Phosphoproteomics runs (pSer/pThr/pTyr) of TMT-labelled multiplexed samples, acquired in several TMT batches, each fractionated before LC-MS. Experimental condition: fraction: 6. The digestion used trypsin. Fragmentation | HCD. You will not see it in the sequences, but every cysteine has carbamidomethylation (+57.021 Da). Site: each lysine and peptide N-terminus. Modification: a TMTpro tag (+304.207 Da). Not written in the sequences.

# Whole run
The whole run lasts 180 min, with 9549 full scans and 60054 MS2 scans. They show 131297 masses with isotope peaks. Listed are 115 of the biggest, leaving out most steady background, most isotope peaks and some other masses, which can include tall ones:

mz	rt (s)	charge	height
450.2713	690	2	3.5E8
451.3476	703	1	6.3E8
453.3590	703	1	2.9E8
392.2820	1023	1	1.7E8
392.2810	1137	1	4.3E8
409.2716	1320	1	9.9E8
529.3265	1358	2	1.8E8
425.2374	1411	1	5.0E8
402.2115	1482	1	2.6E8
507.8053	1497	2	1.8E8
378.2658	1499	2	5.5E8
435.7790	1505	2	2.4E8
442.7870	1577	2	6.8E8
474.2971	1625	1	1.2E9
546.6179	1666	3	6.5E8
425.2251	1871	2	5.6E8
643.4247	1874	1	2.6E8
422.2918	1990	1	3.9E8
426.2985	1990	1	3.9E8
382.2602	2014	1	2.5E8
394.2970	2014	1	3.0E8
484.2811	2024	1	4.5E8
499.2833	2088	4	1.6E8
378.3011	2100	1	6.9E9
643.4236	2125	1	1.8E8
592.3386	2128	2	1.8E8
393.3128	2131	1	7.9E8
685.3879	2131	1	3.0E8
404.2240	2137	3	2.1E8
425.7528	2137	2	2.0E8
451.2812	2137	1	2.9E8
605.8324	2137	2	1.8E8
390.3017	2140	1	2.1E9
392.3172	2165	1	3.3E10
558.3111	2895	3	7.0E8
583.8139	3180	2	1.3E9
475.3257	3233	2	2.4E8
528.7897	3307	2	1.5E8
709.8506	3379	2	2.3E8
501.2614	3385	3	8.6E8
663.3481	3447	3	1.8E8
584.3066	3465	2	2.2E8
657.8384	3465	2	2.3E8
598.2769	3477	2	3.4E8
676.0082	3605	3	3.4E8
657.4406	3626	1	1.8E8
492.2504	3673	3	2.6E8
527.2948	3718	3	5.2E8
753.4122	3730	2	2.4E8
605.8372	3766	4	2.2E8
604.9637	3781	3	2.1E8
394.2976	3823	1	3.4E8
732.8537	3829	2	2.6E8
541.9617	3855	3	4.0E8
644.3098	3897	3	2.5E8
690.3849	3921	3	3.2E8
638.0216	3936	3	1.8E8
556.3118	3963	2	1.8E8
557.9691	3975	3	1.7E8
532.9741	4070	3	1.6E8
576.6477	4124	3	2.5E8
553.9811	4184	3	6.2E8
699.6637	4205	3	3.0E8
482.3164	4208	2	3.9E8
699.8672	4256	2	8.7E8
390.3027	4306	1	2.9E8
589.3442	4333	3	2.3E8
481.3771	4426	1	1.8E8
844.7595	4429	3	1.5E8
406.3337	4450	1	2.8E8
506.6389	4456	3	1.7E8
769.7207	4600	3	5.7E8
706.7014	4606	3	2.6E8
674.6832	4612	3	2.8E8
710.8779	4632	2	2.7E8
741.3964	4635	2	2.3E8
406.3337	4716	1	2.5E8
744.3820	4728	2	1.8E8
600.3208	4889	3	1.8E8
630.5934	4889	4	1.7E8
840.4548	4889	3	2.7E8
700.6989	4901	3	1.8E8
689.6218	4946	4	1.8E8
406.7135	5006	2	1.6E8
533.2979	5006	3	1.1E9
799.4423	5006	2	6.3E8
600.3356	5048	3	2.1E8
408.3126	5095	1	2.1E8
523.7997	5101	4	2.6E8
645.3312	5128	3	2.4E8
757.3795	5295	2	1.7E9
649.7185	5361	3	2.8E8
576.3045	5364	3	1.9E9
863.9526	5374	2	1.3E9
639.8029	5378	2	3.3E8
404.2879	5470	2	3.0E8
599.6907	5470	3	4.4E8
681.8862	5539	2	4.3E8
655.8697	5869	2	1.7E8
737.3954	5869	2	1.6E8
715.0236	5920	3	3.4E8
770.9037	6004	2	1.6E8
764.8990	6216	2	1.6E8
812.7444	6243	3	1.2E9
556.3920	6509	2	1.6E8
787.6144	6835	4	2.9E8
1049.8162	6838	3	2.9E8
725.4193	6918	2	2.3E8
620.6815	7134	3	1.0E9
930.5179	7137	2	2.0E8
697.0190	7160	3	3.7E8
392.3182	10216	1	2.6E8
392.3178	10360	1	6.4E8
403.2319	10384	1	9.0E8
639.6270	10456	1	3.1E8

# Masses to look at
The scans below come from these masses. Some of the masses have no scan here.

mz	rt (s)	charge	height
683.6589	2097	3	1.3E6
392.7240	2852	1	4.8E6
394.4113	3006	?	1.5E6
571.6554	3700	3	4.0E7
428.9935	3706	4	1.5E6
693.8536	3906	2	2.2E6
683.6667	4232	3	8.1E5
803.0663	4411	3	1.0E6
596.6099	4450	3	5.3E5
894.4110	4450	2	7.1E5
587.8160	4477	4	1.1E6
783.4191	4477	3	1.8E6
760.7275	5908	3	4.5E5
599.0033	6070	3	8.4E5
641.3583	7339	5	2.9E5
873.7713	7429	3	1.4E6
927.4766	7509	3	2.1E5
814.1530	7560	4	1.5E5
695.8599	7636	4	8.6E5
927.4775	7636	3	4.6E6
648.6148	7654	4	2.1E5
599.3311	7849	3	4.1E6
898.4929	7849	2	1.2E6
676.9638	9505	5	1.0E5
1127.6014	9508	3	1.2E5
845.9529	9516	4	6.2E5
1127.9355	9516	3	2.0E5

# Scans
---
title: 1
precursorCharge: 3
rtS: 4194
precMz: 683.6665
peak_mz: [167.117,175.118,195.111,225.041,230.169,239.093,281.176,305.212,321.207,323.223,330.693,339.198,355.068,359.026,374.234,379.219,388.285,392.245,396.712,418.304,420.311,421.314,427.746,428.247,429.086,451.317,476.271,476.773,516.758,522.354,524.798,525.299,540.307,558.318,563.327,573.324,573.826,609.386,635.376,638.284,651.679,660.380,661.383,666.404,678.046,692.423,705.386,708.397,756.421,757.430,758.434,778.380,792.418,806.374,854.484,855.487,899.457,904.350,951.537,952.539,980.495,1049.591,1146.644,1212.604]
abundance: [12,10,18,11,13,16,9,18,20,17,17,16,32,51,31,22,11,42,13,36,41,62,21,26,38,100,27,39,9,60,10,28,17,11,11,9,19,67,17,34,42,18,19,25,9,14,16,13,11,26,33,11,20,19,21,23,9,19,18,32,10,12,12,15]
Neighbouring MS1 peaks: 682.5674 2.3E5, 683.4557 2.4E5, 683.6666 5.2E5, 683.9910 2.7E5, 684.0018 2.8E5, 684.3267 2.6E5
Peptide: unidentified

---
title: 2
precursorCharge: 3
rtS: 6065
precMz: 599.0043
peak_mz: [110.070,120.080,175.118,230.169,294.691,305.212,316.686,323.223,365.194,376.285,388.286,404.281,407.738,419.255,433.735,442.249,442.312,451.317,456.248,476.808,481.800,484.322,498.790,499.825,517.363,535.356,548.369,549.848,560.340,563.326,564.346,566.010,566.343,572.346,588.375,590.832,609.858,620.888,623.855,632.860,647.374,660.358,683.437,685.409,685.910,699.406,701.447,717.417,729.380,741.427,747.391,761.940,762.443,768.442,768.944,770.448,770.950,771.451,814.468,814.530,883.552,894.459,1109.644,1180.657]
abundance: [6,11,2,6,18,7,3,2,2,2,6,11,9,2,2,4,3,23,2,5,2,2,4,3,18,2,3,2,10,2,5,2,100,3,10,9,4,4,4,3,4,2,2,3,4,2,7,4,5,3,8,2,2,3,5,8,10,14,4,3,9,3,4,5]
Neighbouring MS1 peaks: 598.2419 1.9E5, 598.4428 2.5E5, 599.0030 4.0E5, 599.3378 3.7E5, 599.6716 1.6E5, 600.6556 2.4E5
Peptide: VLPSLS[Phospho]PEHK
Probability: 99%
Assignments: imm H at 110.070; y2++ at 294.691; cleaved tag at 305.212; a1 at 376.285; b1 at 404.281; y4++ at 407.738; y5-H3PO4++ at 442.249; y1 at 451.317; y6-H3PO4++ at 498.790; b2 at 517.363; prec-H3PO4+++ at 566.343; y2 at 588.375; y8-H3PO4++ at 590.832; b9-H3PO4++ at 623.855; y9-H3PO4++ at 647.374; b4-H2O at 683.437; y3-H2O at 699.406; b4 at 701.447; y3 at 717.417; y4 at 814.468; b5 at 814.530; b6-H3PO4 at 883.552; b8-H3PO4 at 1109.644; y8-H3PO4 at 1180.657

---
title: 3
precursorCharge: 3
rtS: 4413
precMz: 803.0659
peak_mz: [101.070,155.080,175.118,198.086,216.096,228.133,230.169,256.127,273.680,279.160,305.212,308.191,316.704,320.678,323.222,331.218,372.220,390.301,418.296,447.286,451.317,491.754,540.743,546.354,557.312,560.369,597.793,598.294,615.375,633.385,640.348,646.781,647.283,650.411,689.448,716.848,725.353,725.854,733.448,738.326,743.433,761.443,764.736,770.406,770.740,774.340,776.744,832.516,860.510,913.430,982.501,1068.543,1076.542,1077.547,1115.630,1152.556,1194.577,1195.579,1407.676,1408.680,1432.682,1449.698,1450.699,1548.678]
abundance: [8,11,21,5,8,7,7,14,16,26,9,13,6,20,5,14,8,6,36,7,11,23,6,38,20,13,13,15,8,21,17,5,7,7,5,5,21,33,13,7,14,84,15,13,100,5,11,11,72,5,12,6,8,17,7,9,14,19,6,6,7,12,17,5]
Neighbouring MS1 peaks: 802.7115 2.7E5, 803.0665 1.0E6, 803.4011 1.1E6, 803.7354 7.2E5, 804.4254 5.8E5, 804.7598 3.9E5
Peptide: LQSQVPGTPDAGVDT[Phospho]PERR
Probability: 99%
Assignments: imm Q at 101.070; int. PG at 155.080; y1 at 175.118; int. QS-H2O at 198.086; int. QS at 216.096; int. QV at 228.133; int. PGT at 256.127; y4++ at 279.160; cleaved tag at 305.212; y5-H3PO4++ at 320.678; y2 at 331.218; a1 at 390.301; b1 at 418.296; y9-H3PO4++ at 491.754; y9++ at 540.743; b2 at 546.354; y4 at 557.312; y11-H3PO4++ at 597.793; y11-H3PO4++ isotope at 598.294; b3-H2O at 615.375; b3 at 633.385; y5-H3PO4 at 640.348; y11++ at 646.781; y11++ isotope at 647.283; y14-H3PO4++ at 725.353; y14-H3PO4++ isotope at 725.854; a4 at 733.448; y5 at 738.326; b4-H2O at 743.433; b4 at 761.443; prec-H3PO4+++ at 770.406; y14++ at 774.340; a5 at 832.516; b5 at 860.510; y9-H3PO4 at 982.501; b8 at 1115.630; y11-H3PO4 at 1194.577; y11-H3PO4 isotope at 1195.579; y14-H3PO4 at 1449.698; y14-H3PO4 isotope at 1450.699

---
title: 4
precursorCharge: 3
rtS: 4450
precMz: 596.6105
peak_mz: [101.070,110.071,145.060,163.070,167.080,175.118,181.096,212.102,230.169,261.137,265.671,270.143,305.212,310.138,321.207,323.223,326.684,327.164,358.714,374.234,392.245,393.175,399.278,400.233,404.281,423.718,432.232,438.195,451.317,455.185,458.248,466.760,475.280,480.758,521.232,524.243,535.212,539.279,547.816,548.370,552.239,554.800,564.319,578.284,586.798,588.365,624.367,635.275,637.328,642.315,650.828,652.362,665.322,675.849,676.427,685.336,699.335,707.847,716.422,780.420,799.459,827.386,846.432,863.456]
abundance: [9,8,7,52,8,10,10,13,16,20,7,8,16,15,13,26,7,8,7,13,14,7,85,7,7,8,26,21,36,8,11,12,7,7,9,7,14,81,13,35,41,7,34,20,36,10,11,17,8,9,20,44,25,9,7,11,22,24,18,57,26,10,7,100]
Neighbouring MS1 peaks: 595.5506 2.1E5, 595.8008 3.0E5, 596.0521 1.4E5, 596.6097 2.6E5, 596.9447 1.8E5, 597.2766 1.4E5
Peptide: SM[Oxidation]LQT[Phospho]PPDQNLSG
Probability: 99%
Assignments: imm Q at 101.070; y2-H2O at 145.060; y2 at 163.070; cleaved tag at 305.212; int. PPD at 310.138; b1 at 392.245; int. PPDQ at 438.195; int. PDQN at 455.185; b2-CH4SO at 475.280; b2 at 539.279; int. PPDQN at 552.239; b3-CH4SO at 588.365; a3 at 624.367; b3 at 652.362; int. PPDQNL at 665.322; b4-CH4SO at 716.422; b4 at 780.420; y8 at 827.386; b5-H3PO4 at 863.456

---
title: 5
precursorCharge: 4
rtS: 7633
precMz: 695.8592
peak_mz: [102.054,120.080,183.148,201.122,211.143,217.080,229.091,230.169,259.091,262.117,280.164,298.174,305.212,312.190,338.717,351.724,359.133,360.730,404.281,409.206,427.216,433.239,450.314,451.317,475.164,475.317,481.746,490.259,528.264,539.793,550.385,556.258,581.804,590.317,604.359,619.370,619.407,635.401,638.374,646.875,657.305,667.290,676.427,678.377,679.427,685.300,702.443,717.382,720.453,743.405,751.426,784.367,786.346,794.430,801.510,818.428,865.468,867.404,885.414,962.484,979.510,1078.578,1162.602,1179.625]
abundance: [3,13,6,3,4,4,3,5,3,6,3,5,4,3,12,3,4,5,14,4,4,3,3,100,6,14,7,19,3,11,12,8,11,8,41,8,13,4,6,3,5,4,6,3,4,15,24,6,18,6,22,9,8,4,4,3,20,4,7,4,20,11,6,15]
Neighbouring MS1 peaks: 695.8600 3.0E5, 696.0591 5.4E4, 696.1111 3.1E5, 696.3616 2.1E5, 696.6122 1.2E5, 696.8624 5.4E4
Peptide: VAEFNNVTPLSEEEVTS[Phospho]VK
Probability: 99%
Assignments: imm E at 102.054; imm F at 120.080; int. PL-CO at 183.148; int. VT at 201.122; int. PL at 211.143; int. SE at 217.080; int. NN at 229.091; int. EE at 259.091; int. FN at 262.117; int. VTP-H2O at 280.164; int. VTP at 298.174; cleaved tag at 305.212; int. TPL at 312.190; y4-H3PO4++ at 360.730; b1 at 404.281; int. PLSE at 427.216; y1 at 451.317; int. SEEE at 475.164; b2 at 475.317; y2 at 550.385; int. PLSEE at 556.258; b3 at 604.359; y3-H3PO4 at 619.407; int. PLSEEE at 685.300; y3 at 717.382; y4-H3PO4 at 720.453; b4 at 751.426; y4 at 818.428; b5 at 865.468; b6-NH3 at 962.484; b6 at 979.510; b7 at 1078.578; b8-NH3 at 1162.602; b8 at 1179.625

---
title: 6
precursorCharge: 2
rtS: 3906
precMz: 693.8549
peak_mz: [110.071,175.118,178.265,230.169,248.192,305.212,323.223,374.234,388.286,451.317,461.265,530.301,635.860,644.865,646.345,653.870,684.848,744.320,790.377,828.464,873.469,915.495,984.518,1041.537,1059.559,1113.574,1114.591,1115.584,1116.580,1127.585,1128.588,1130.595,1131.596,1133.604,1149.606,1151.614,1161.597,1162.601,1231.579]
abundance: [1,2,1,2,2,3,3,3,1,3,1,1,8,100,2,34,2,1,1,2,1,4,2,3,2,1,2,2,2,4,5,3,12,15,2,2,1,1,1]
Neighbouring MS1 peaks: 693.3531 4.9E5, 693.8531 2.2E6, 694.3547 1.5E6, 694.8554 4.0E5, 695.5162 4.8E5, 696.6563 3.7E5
Peptide: S[Phospho]SGQLNLAGR
Probability: 95%
Assignments: y1 at 175.118; cleaved tag at 305.212; b2-H3PO4 at 461.265; y5 at 530.301; prec-H3PO4++ at 644.865; b4-H3PO4 at 646.345; prec-H2O++ at 684.848; b4 at 744.320; y8 at 828.464; b6-H3PO4 at 873.469; y9 at 915.495

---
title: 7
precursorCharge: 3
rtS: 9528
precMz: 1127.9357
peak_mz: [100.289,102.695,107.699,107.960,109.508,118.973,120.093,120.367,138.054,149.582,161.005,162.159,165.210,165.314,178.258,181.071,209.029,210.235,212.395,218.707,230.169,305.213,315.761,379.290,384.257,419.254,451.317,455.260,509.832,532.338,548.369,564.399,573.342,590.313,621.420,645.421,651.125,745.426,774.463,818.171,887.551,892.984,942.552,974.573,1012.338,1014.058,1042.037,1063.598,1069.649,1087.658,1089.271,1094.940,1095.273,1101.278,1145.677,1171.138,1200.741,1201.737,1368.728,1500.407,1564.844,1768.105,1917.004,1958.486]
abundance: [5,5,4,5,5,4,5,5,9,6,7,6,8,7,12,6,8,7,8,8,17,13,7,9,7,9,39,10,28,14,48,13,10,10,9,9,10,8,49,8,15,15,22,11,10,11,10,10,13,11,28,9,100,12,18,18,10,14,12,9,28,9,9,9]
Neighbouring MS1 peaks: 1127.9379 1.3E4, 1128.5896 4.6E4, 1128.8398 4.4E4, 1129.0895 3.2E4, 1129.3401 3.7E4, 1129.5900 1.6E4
Peptide: NLIELSLLPSDTGRPDVFS[Phospho]PAPEPK via the M+1 peak
Probability: 70%
Could also be: NLIELSLLPS[Phospho]DTGRPDVFSPAPEPK via the M+1 peak (confidence 15%)
Assignments, assuming the first: cleaved tag at 305.213; b1 at 419.254; y1 at 451.317; b2 at 532.338; y2 at 548.369; b3 at 645.421; b4 at 774.463; b5 at 887.551; y6 at 942.552; b6 at 974.573; y17-H3PO4++ at 1042.037; b7-H2O at 1069.649; b7 at 1087.658; prec-H3PO4+++ at 1094.940; prec-H3PO4+++ isotope at 1095.273; b19-H3PO4++ at 1171.138; b8 at 1200.741; b8 isotope at 1201.737

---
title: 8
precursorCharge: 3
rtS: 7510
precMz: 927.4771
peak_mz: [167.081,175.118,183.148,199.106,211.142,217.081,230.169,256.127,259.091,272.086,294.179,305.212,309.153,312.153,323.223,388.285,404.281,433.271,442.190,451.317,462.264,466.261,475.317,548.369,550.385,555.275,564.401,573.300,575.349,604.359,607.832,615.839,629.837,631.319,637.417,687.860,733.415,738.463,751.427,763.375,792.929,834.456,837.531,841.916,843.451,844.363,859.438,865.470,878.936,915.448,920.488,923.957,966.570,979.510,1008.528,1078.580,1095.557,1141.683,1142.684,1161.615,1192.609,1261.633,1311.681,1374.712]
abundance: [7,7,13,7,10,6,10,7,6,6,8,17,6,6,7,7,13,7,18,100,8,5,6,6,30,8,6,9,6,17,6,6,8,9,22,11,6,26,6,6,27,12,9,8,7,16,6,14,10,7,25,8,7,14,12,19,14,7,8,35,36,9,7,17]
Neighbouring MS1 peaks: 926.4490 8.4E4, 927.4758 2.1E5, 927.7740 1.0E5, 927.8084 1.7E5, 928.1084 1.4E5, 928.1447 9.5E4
Same neutral mass as scan 5, in a different charge state, but 2 min earlier. A modification may sit on another residue here, which would move the fragments between the two sites. Shared peaks include that scan's b2, b3, b4, b5, b6, b7, y1 and y2.
Peptide: VAEFNNVT[Phospho]PLSEEEVTSVK
Probability: 99%
Assignments: int. PL-CO at 183.148; int. PL at 211.142; int. SE at 217.081; int. EE at 259.091; cleaved tag at 305.212; b1 at 404.281; y1 at 451.317; b2 at 475.317; y2 at 550.385; b3 at 604.359; y3 at 637.417; b4-H2O at 733.415; y4 at 738.463; b4 at 751.427; y5 at 837.531; b5 at 865.470; y6 at 966.570; b6 at 979.510; b7 at 1078.580; b8-H3PO4 at 1161.615; y9 at 1311.681

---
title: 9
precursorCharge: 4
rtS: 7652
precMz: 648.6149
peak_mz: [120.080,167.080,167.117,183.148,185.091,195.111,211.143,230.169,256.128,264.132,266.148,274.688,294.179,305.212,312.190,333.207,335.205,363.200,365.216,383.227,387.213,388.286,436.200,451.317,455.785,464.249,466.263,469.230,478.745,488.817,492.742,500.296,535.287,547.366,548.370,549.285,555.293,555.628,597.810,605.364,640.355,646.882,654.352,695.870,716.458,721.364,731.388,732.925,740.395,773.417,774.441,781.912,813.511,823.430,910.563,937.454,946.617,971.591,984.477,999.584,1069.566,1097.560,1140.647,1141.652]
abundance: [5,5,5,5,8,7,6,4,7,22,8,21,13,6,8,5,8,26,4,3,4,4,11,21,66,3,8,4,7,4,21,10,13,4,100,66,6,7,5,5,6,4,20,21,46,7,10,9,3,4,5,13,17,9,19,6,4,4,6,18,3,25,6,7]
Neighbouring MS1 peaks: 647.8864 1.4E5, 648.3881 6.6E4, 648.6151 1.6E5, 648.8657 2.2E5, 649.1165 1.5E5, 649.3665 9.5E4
Peptide: KFAFDACNDVPAPPK via the M+2 peak
Probability: 55%
Assignments: imm F at 120.080; int. PAP at 266.148; y2++ at 274.688; cleaved tag at 305.212; int. PAPP at 363.200; int. VPAP at 365.216; y1 at 451.317; y2 at 548.370; y4 at 716.458; b8++ at 781.912; y5 at 813.511; y8 at 1141.652

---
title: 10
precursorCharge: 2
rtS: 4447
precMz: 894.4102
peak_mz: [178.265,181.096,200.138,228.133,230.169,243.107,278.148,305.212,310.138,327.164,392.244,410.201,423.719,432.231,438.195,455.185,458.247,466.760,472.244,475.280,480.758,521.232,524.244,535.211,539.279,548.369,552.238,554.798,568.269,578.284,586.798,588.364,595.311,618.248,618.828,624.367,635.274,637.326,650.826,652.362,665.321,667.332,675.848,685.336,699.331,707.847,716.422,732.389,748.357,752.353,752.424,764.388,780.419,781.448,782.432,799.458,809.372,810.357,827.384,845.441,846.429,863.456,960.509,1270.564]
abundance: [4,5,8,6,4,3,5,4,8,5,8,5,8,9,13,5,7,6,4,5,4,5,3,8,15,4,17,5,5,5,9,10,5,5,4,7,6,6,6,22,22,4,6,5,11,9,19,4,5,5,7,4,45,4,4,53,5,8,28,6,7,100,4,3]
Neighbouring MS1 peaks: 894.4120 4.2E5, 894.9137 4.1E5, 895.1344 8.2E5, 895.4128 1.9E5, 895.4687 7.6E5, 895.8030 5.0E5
The same neutral mass as scan 4, in a different charge state and at about the same time. The peaks in common include scan 4's b1, b2, b3, b4 and y8.
Peptide: SM[Oxidation]LQT[Phospho]PPDQNLSG
Probability: 99%
Assignments: cleaved tag at 305.212; int. PPD at 310.138; b1 at 392.244; int. PPDQ at 438.195; int. PDQN at 455.185; b2-CH4SO at 475.280; b2 at 539.279; int. PPDQN at 552.238; int. PDQNL at 568.269; b3-CH4SO at 588.364; a3 at 624.367; b3 at 652.362; int. PPDQNL at 665.321; b4-CH4SO at 716.422; a4 at 752.424; b4 at 780.419; y8-H2O at 809.372; y8-NH3 at 810.357; y8 at 827.384; b5-H3PO4 at 863.456; b6-H3PO4 at 960.509; b8 at 1270.564

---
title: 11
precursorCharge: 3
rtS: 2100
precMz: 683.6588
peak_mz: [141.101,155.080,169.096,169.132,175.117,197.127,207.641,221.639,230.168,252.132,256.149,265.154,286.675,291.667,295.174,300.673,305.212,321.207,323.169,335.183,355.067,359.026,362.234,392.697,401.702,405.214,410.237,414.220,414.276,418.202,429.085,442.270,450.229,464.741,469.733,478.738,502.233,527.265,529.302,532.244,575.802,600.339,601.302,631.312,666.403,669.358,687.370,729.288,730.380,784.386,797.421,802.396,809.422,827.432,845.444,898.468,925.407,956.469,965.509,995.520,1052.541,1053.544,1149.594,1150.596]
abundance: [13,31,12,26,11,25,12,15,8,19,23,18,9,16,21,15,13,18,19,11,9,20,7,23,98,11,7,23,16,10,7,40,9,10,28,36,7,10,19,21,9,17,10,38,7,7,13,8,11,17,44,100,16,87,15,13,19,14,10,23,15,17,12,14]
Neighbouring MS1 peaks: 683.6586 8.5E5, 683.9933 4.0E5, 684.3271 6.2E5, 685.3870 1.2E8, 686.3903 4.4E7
Peptide: HSASDPGPAPVVNS[Phospho]SSR
Probability: 35%
Could also be: HSASDPGPAPVVNSS[Phospho]SR (confidence 30%); HSASDPGPAPVVNSSS[Phospho]R (confidence 30%)
Assignments, assuming the first: int. PA-CO at 141.101; int. PG at 155.080; int. PA at 169.096; int. PV-CO at 169.132; y1 at 175.117; int. PV at 197.127; b1++ at 221.639; int. PGP at 252.132; b2-H2O++ at 256.149; b2++ at 265.154; b3-H2O++ at 291.667; b3++ at 300.673; cleaved tag at 305.212; int. PGPA at 323.169; b4-H2O++ at 335.183; b5-H2O++ at 392.697; b5++ at 401.702; int. PVVN at 410.237; y8-H3PO4++ at 414.220; a1 at 414.276; y4-H3PO4 at 418.202; b1 at 442.270; b6++ at 450.229; b7-H2O++ at 469.733; b7++ at 478.738; b8++ at 527.265; b2 at 529.302; y5-H3PO4 at 532.244; b3 at 600.339; y6-H3PO4 at 631.312; b4-H2O at 669.358; b4 at 687.370; y6 at 729.288; y7-H3PO4 at 730.380; b5-H2O at 784.386; b5 at 802.396; y8-H3PO4 at 827.432; y9-H3PO4 at 898.468; y8 at 925.407; b7 at 956.469; y10-H3PO4 at 995.520; y11-H3PO4 at 1052.541; y11-H3PO4 isotope at 1053.544; y12-H3PO4 at 1149.594; y12-H3PO4 isotope at 1150.596

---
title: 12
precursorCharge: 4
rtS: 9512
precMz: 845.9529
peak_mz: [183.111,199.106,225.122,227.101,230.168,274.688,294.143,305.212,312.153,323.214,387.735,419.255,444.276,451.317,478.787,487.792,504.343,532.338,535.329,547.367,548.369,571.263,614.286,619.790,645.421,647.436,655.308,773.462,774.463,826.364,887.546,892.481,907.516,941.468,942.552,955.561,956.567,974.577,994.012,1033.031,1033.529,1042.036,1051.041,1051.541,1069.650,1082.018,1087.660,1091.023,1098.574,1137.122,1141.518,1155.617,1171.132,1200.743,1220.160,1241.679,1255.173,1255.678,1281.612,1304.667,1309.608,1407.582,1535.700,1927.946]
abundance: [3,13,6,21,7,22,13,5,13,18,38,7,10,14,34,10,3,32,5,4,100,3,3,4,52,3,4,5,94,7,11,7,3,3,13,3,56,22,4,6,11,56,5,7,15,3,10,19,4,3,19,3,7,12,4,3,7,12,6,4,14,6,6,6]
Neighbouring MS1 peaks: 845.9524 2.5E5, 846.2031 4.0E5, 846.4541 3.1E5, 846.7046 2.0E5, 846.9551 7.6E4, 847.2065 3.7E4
Peptide: NLIELSLLPSDTGRPDVFS[Phospho]PAPEPK
Probability: 85%
Assignments: int. PE-CO at 199.106; int. PE at 227.101; y2++ at 274.688; cleaved tag at 305.212; int. PDV at 312.153; y4++ at 387.735; b1 at 419.255; y1 at 451.317; a2 at 504.343; b2 at 532.338; y2 at 548.369; int. PSDTGR at 614.286; b3 at 645.421; b4 at 774.463; b5 at 887.546; y14-H3PO4++ at 892.481; b14++ at 907.516; y14++ at 941.468; y6 at 942.552; b6-H2O at 956.567; b6 at 974.577; y17-H3PO4++ at 1042.036; b7-H2O at 1069.650; y17-H2O++ at 1082.018; b7 at 1087.660; y17++ at 1091.023; y18-H3PO4++ at 1098.574; b19-H3PO4++ at 1171.132; b8 at 1200.743; b21-H3PO4++ at 1255.173; b21-H3PO4++ isotope at 1255.678

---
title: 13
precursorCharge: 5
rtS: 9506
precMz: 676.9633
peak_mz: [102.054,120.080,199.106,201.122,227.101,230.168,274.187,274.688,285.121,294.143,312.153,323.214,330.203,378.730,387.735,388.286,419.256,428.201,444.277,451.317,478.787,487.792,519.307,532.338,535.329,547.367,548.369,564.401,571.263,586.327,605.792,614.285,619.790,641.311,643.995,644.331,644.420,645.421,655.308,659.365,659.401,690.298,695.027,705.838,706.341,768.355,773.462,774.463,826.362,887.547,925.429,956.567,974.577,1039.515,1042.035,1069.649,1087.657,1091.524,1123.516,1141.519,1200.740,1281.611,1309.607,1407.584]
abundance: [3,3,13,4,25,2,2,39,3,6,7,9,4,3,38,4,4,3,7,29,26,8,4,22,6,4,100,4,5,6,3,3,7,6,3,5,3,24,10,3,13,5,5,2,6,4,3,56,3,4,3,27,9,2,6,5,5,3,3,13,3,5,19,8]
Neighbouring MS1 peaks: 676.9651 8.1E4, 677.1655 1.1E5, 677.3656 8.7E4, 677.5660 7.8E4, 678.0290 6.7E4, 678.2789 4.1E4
The same neutral mass as scan 12, at another charge and at about the same time. Shared peaks include that scan's b5, b6, b7, b8, y1, y2, y2++ and y4++.
Peptide: NLIELSLLPSDTGRPDVFS[Phospho]PAPEPK
Probability: 65%
Could also be: NLIELSLLPS[Phospho]DTGRPDVFSPAPEPK (confidence 15%); NLIELSLLPSDT[Phospho]GRPDVFSPAPEPK (confidence 5%)
Assignments, assuming the first: imm E at 102.054; imm F at 120.080; int. PE-CO at 199.106; int. LS at 201.122; int. PE at 227.101; y2++ at 274.688; int. PDV at 312.153; y3-H2O++ at 330.203; y4-H2O++ at 378.730; y4++ at 387.735; b1 at 419.256; y1 at 451.317; b2 at 532.338; y2 at 548.369; int. PSDTGR at 614.285; b3 at 645.421; y3-H2O at 659.401; b4 at 774.463; b5 at 887.547; b6-H2O at 956.567; b6 at 974.577; y17-H3PO4++ at 1042.035; b7-H2O at 1069.649; b7 at 1087.657; b8 at 1200.740

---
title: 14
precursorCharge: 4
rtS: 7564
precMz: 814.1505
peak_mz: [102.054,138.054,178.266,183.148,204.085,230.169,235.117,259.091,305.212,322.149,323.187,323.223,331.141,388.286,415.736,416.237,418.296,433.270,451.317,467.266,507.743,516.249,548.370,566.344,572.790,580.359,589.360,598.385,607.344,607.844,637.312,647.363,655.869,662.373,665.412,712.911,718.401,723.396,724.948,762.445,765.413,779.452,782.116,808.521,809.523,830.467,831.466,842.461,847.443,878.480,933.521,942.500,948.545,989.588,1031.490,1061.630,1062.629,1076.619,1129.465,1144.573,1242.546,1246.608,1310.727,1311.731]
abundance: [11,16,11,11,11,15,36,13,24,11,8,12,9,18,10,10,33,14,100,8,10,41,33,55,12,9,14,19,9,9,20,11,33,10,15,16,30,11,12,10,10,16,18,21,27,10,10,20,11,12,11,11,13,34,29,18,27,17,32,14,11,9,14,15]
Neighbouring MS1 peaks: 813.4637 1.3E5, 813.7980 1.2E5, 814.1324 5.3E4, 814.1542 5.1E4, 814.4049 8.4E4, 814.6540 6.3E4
Peptide: IGNEES[Phospho]DLEEACVLPHSPINVDK
Probability: 98%
Assignments: imm E at 102.054; int. PH at 235.117; int. EE at 259.091; cleaved tag at 305.212; int. PHS at 322.149; int. ACV at 331.141; b1 at 418.296; y1 at 451.317; y2 at 566.344; b3 at 589.360; y8++ at 607.344; y8++ isotope at 607.844; y9++ at 655.869; y3 at 665.412; b4 at 718.401; y4 at 779.452; b5 at 847.443; y6 at 989.588; b7-H3PO4 at 1031.490; y7 at 1076.619; b7 at 1129.465; b8-H3PO4 at 1144.573; b8 at 1242.546; y9 at 1310.727; y9 isotope at 1311.731

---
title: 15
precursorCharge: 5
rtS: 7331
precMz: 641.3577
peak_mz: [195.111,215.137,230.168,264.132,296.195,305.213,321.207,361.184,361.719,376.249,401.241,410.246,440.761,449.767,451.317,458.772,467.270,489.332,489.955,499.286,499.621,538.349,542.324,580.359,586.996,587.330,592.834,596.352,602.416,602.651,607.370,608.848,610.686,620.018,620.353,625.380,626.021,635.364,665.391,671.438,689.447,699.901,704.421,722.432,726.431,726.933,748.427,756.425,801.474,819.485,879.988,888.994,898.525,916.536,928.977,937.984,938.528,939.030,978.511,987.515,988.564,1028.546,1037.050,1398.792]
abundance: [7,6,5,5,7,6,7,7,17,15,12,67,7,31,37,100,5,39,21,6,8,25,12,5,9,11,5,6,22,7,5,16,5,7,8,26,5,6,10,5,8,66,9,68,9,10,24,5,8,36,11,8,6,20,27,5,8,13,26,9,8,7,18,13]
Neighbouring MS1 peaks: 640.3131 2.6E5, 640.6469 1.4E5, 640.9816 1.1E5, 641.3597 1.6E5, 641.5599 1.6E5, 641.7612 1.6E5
Peptide: AILSEQNRIS[Phospho]PPPSVVLTPPPSSK
Probability: 98%
Assignments: int. PP at 195.111; int. LT at 215.137; cleaved tag at 305.213; y4++ at 361.719; b1 at 376.249; y5-H2O++ at 401.241; y5++ at 410.246; y6-H2O++ at 449.767; y1 at 451.317; y6++ at 458.772; b2 at 489.332; y2 at 538.349; b3 at 602.416; y3-H2O at 607.370; b8++ at 608.848; y3 at 625.380; b9++ at 665.391; b4-H2O at 671.438; b4 at 689.447; b10-H3PO4++ at 699.901; y4-H2O at 704.421; y4 at 722.432; b11-H3PO4++ at 748.427; y5-H2O at 801.474; y5 at 819.485; b14-H3PO4++ at 888.994; y6-H2O at 898.525; y6 at 916.536; b14-H2O++ at 928.977; b14++ at 937.984; b15-H3PO4++ at 938.528; b15-H3PO4++ isotope at 939.030; b15-H2O++ at 978.511; b15++ at 987.515; b16-NH3++ at 1028.546; b16++ at 1037.050; b10-H3PO4 at 1398.792

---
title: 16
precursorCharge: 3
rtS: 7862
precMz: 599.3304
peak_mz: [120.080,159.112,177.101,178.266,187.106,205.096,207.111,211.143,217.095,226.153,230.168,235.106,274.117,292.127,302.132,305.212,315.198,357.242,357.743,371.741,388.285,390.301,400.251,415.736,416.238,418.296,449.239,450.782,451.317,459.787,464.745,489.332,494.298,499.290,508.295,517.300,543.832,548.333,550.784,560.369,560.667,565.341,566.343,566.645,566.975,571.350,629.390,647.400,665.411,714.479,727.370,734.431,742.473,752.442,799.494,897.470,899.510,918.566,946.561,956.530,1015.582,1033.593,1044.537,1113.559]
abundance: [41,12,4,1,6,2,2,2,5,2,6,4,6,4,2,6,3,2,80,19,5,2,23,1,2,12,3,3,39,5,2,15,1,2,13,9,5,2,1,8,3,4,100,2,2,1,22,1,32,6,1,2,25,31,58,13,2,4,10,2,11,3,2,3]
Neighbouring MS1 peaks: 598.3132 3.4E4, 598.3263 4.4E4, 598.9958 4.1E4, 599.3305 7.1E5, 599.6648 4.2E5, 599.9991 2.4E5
Peptide: LAAS[Phospho]LGFSVDK
Probability: 99%
Assignments: imm F at 120.080; int. SV-CO at 159.112; int. GF-CO at 177.101; int. SV at 187.106; int. GF at 205.096; int. FS-CO at 207.111; int. FS-H2O at 217.095; int. FS at 235.106; int. GFS-H2O at 274.117; int. GFS at 292.127; int. SVD at 302.132; cleaved tag at 305.212; a1 at 390.301; b1 at 418.296; y1 at 451.317; b2 at 489.332; y2-H2O at 548.333; b3 at 560.369; y2 at 566.343; b4-H3PO4 at 629.390; y3-H2O at 647.400; y3 at 665.411; b4 at 727.370; y4-H2O at 734.431; b5-H3PO4 at 742.473; y4 at 752.442; b6-H3PO4 at 799.494; b6 at 897.470; y5 at 899.510; b7-H3PO4 at 946.561; y6 at 956.530; b8-H3PO4 at 1033.593; b7 at 1044.537; b8-H2O at 1113.559

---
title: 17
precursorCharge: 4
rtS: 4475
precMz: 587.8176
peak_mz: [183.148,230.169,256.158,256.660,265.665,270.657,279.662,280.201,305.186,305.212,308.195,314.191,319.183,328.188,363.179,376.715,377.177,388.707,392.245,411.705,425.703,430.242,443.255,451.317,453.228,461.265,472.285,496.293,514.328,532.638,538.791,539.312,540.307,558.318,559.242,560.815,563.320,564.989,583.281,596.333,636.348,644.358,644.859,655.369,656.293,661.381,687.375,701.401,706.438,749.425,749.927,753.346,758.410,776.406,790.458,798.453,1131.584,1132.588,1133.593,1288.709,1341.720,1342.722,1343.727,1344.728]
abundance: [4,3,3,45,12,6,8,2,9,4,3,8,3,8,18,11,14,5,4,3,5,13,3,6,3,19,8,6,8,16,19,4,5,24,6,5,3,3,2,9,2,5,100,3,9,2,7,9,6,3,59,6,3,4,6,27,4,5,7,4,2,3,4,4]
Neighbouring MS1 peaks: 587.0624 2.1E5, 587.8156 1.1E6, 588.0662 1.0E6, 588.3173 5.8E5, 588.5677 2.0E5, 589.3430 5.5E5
Peptide: SS[Phospho]PPPPLPAEERPGTK
Probability: 98%
Assignments: cleaved tag at 305.212; int. PPL at 308.195; b1 at 392.245; y9+++ at 430.242; y1 at 451.317; b2-H3PO4 at 461.265; y6++ at 496.293; y12+++ at 532.638; b3-H3PO4 at 558.318; b2 at 559.242; y7++ at 560.815; prec-H3PO4++++ at 563.320; y13+++ at 564.989; int. PAEER at 583.281; y8++ at 596.333; y9-NH3++ at 636.348; y9++ at 644.859; b4-H3PO4 at 655.369; b3 at 656.293; y10++ at 701.401; y4 at 706.438; y11++ at 749.927; b4 at 753.346; y12++ at 798.453; y9 at 1288.709

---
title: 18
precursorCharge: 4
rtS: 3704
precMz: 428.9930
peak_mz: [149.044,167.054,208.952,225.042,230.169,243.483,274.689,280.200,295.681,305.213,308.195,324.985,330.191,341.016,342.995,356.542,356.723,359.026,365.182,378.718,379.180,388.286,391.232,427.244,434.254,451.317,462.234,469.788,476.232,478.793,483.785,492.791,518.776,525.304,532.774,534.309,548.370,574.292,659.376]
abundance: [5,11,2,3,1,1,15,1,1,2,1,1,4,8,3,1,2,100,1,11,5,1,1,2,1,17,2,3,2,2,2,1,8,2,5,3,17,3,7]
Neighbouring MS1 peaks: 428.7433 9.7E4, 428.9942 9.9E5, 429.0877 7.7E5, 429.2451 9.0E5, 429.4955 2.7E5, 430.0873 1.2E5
Peptide: ERS[Phospho]PPLTPK
Probability: 99%
Assignments: y2++ at 274.689; b2++ at 295.681; cleaved tag at 305.213; int. PPL at 308.195; b3-H3PO4++ at 330.191; b4-H3PO4++ at 378.718; b3++ at 379.180; b1 at 434.254; y1 at 451.317; b5++ at 476.232; b6-H3PO4++ at 483.785; b6++ at 532.774; b7-H3PO4++ at 534.309; y2 at 548.370; b7-H2O++ at 574.292; b3-H3PO4 at 659.376

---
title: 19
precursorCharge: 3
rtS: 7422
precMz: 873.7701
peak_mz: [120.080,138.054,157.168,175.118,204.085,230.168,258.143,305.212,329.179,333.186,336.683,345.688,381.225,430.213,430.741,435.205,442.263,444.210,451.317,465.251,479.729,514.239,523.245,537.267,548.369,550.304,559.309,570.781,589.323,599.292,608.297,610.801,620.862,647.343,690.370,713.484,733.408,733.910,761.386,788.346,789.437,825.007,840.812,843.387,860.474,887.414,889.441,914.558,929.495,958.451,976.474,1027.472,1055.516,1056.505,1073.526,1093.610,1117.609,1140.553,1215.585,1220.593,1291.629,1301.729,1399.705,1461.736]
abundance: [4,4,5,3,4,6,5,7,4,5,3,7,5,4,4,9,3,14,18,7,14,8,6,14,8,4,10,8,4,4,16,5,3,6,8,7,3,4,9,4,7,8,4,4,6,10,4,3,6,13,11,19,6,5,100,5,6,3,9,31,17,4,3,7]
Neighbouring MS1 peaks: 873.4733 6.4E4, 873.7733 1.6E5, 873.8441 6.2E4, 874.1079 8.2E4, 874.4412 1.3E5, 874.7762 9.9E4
Peptide: SQS[Phospho]TVASLGLAFPSQNGSAVASR
Probability: 50%
Could also be: S[Phospho]QSTVASLGLAFPSQNGSAVASR (confidence 40%); SQST[Phospho]VASLGLAFPSQNGSAVASR (confidence 5%)
Assignments, assuming the first: imm F at 120.080; y1 at 175.118; int. VAS at 258.143; cleaved tag at 305.212; int. ASLG at 329.179; y3 at 333.186; y11++ at 537.267; b3-H3PO4 at 589.323; y12++ at 610.801; y7 at 647.343; b4-H3PO4 at 690.370; y8 at 761.386; b4 at 788.346; b5-H3PO4 at 789.437; b6-H3PO4 at 860.474; b5 at 887.414; y9 at 889.441; b6 at 958.451; y10 at 976.474; b7-H2O at 1027.472; y11-H2O at 1055.516; y11-NH3 at 1056.505; y11 at 1073.526; b9-H3PO4 at 1117.609; b8-H2O at 1140.553; b9 at 1215.585; y12 at 1220.593; y13 at 1291.629; b11-H3PO4 at 1301.729; b11 at 1399.705; y15 at 1461.736

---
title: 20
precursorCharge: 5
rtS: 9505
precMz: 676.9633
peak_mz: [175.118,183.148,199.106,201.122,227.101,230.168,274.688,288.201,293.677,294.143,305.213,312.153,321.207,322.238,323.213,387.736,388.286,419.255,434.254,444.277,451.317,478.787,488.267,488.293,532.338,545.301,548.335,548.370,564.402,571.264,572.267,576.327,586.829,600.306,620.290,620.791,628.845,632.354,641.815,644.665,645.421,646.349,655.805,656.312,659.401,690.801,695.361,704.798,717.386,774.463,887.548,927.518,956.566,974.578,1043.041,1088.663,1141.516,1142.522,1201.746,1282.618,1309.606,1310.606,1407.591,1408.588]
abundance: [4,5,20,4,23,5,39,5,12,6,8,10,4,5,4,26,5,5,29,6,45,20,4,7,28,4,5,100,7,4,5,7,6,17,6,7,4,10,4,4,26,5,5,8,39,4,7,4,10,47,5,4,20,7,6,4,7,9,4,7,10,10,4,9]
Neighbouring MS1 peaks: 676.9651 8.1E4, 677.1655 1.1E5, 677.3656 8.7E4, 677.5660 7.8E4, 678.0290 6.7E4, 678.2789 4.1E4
Peptide: NLIELSLLPSDTGRPDVFS[Phospho]PAPEPK
Probability: 50%
Could also be: NLIELS[Phospho]LLPSDTGRPDVFSPAPEPK (confidence 20%); NLIELSLLPS[Phospho]DTGRPDVFSPAPEPK (confidence 15%); NLIELSLLPSDT[Phospho]GRPDVFSPAPEPK (confidence 5%)
Assignments, assuming the first: int. PE-CO at 199.106; int. LS at 201.122; int. PE at 227.101; y2++ at 274.688; cleaved tag at 305.213; int. PDV at 312.153; y4++ at 387.736; b1 at 419.255; y1 at 451.317; b2 at 532.338; y2 at 548.370; b3 at 645.421; y3-H2O at 659.401; b4 at 774.463; b5 at 887.548; b6-H2O at 956.566; b6 at 974.578

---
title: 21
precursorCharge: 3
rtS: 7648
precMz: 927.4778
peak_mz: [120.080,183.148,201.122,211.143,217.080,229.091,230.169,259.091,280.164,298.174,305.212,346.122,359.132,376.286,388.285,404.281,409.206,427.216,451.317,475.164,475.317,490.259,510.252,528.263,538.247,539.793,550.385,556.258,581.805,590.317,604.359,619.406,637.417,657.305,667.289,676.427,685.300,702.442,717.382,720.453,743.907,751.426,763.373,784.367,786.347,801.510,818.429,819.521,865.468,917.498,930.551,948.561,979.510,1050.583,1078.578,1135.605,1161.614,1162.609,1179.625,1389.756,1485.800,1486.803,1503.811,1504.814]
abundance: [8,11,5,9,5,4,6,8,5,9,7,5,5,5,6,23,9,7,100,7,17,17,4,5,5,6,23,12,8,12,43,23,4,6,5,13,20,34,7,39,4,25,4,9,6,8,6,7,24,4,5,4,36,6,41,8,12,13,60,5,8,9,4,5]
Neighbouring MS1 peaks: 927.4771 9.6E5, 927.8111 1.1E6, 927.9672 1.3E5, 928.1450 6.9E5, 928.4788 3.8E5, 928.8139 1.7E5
Same precursor as scan 8, but 2 min later. A modification may sit on another residue here, which would move the fragments between the two sites. The peaks in common include that scan's b2, b3, b4, b5, b6, b7, y1 and y2.
Peptide: VAEFNNVTPLSEEEVTS[Phospho]VK
Probability: 95%
Assignments: imm F at 120.080; int. PL-CO at 183.148; int. VT at 201.122; int. PL at 211.143; int. SE at 217.080; int. NN at 229.091; int. EE at 259.091; int. VTP-H2O at 280.164; int. VTP at 298.174; cleaved tag at 305.212; int. SEE at 346.122; a1 at 376.286; b1 at 404.281; int. PLSE at 427.216; y1 at 451.317; int. SEEE at 475.164; b2 at 475.317; y2 at 550.385; int. PLSEE at 556.258; b3 at 604.359; y3-H3PO4 at 619.406; int. PLSEEE at 685.300; y3 at 717.382; y4-H3PO4 at 720.453; b4 at 751.426; y4 at 818.429; y5-H3PO4 at 819.521; b5 at 865.468; y5 at 917.498; y6-H3PO4 at 948.561; b6 at 979.510; a7 at 1050.583; b7 at 1078.578; b8-H2O at 1161.614; b8-NH3 at 1162.609; b8 at 1179.625; b10 at 1389.756; y11-H3PO4 at 1503.811; y11-H3PO4 isotope at 1504.814

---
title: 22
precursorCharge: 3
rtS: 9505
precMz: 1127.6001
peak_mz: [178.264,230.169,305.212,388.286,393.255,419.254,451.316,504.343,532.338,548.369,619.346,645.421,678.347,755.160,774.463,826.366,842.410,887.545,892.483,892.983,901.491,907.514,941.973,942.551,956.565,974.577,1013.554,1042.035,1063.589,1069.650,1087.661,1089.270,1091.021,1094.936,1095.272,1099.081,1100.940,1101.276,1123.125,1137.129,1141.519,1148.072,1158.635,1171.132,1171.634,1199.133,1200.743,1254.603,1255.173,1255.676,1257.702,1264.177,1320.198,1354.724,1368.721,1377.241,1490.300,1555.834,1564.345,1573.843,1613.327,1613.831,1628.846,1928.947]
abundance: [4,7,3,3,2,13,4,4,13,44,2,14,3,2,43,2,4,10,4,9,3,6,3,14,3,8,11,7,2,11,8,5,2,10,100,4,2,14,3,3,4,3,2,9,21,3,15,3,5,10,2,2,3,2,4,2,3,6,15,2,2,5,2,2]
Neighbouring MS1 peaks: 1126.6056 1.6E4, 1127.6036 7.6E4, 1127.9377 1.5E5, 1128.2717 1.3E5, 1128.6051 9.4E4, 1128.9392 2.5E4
The same neutral mass as scan 12, in a different charge state and at about the same time. Recurring here: that scan's b6, b7, b8, b14++, y1, y2, y6 and y17++.
Peptide: NLIELSLLPSDTGRPDVFS[Phospho]PAPEPK
Probability: 95%
Assignments: cleaved tag at 305.212; b1 at 419.254; y1 at 451.316; a2 at 504.343; b2 at 532.338; y2 at 548.369; b3 at 645.421; y9++ at 678.347; b4 at 774.463; b5 at 887.545; y14-H3PO4++ at 892.483; b14++ at 907.514; y6 at 942.551; b6-H2O at 956.565; b6 at 974.577; b16++ at 1013.554; y17-H3PO4++ at 1042.035; b7-H2O at 1069.650; b7 at 1087.661; y17++ at 1091.021; prec-H3PO4+++ at 1094.936; y8-H3PO4 at 1158.635; b19-H3PO4++ at 1171.132; b19-H3PO4++ isotope at 1171.634; b8 at 1200.743; b21-H3PO4++ at 1255.173; b21-H3PO4++ isotope at 1255.676; y9-H3PO4 at 1257.702

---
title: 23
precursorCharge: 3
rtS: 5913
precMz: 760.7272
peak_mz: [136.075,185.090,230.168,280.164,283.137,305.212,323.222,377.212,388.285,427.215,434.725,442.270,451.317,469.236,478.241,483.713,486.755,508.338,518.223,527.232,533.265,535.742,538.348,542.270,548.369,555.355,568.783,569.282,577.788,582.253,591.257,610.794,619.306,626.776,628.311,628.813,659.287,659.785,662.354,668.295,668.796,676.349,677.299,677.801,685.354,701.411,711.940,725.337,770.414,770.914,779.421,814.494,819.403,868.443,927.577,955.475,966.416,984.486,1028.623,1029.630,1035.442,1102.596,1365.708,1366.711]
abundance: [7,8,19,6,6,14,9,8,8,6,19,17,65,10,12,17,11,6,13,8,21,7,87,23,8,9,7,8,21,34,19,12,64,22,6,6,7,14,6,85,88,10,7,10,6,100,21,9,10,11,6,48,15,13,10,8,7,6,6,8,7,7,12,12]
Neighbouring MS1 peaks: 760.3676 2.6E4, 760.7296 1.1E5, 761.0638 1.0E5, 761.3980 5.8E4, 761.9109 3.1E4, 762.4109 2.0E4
Peptide: HLS[Phospho]EDSQATLLYSK
Probability: 98%
Assignments: imm Y at 136.075; cleaved tag at 305.212; b4-H3PO4++ at 377.212; b5-H3PO4++ at 434.725; b1 at 442.270; y1 at 451.317; b6-H3PO4++ at 478.241; b5++ at 483.713; b6-H2O++ at 518.223; b6++ at 527.232; y2 at 538.348; b7-H3PO4++ at 542.270; b2 at 555.355; b8-H3PO4++ at 577.788; b7-H2O++ at 582.253; b7++ at 591.257; b8++ at 626.776; b9-H3PO4++ at 628.311; b9-H3PO4++ isotope at 628.813; b9-H2O++ at 668.295; b9-H2O++ isotope at 668.796; b9++ at 677.299; b9++ isotope at 677.801; y3 at 701.411; y11-H2O++ at 770.914; y4 at 814.494; b5-H3PO4 at 868.443; y5 at 927.577; b6-H3PO4 at 955.475; b5 at 966.416; y6 at 1028.623; b6-H2O at 1035.442

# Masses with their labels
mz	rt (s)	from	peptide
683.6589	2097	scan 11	HSASDPGPAPVVNS[Phospho]SSR (site uncertain)
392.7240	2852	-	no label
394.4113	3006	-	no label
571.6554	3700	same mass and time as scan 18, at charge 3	ERS[Phospho]PPLTPK
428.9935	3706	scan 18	ERS[Phospho]PPLTPK
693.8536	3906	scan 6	S[Phospho]SGQLNLAGR
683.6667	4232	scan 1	no label
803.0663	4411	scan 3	LQSQVPGTPDAGVDT[Phospho]PERR
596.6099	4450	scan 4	SM[Oxidation]LQT[Phospho]PPDQNLSG
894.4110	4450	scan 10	SM[Oxidation]LQT[Phospho]PPDQNLSG
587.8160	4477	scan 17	SS[Phospho]PPPPLPAEERPGTK
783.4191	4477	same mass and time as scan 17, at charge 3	SS[Phospho]PPPPLPAEERPGTK
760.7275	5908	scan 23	HLS[Phospho]EDSQATLLYSK
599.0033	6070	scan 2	VLPSLS[Phospho]PEHK
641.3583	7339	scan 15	AILSEQNRIS[Phospho]PPPSVVLTPPPSSK
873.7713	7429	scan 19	SQS[Phospho]TVASLGLAFPSQNGSAVASR (site uncertain)
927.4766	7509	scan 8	VAEFNNVT[Phospho]PLSEEEVTSVK
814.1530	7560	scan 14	IGNEES[Phospho]DLEEACVLPHSPINVDK
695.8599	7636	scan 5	VAEFNNVTPLSEEEVTS[Phospho]VK
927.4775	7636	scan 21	VAEFNNVTPLSEEEVTS[Phospho]VK
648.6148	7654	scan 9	KFAFDACNDVPAPPK via the M+2 peak (uncertain)
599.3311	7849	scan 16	LAAS[Phospho]LGFSVDK
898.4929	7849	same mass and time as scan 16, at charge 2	LAAS[Phospho]LGFSVDK
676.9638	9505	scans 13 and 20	NLIELSLLPSDTGRPDVFS[Phospho]PAPEPK (site uncertain)
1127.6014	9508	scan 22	NLIELSLLPSDTGRPDVFS[Phospho]PAPEPK
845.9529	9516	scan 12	NLIELSLLPSDTGRPDVFS[Phospho]PAPEPK
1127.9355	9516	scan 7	NLIELSLLPSDTGRPDVFS[Phospho]PAPEPK via the M+1 peak (site uncertain)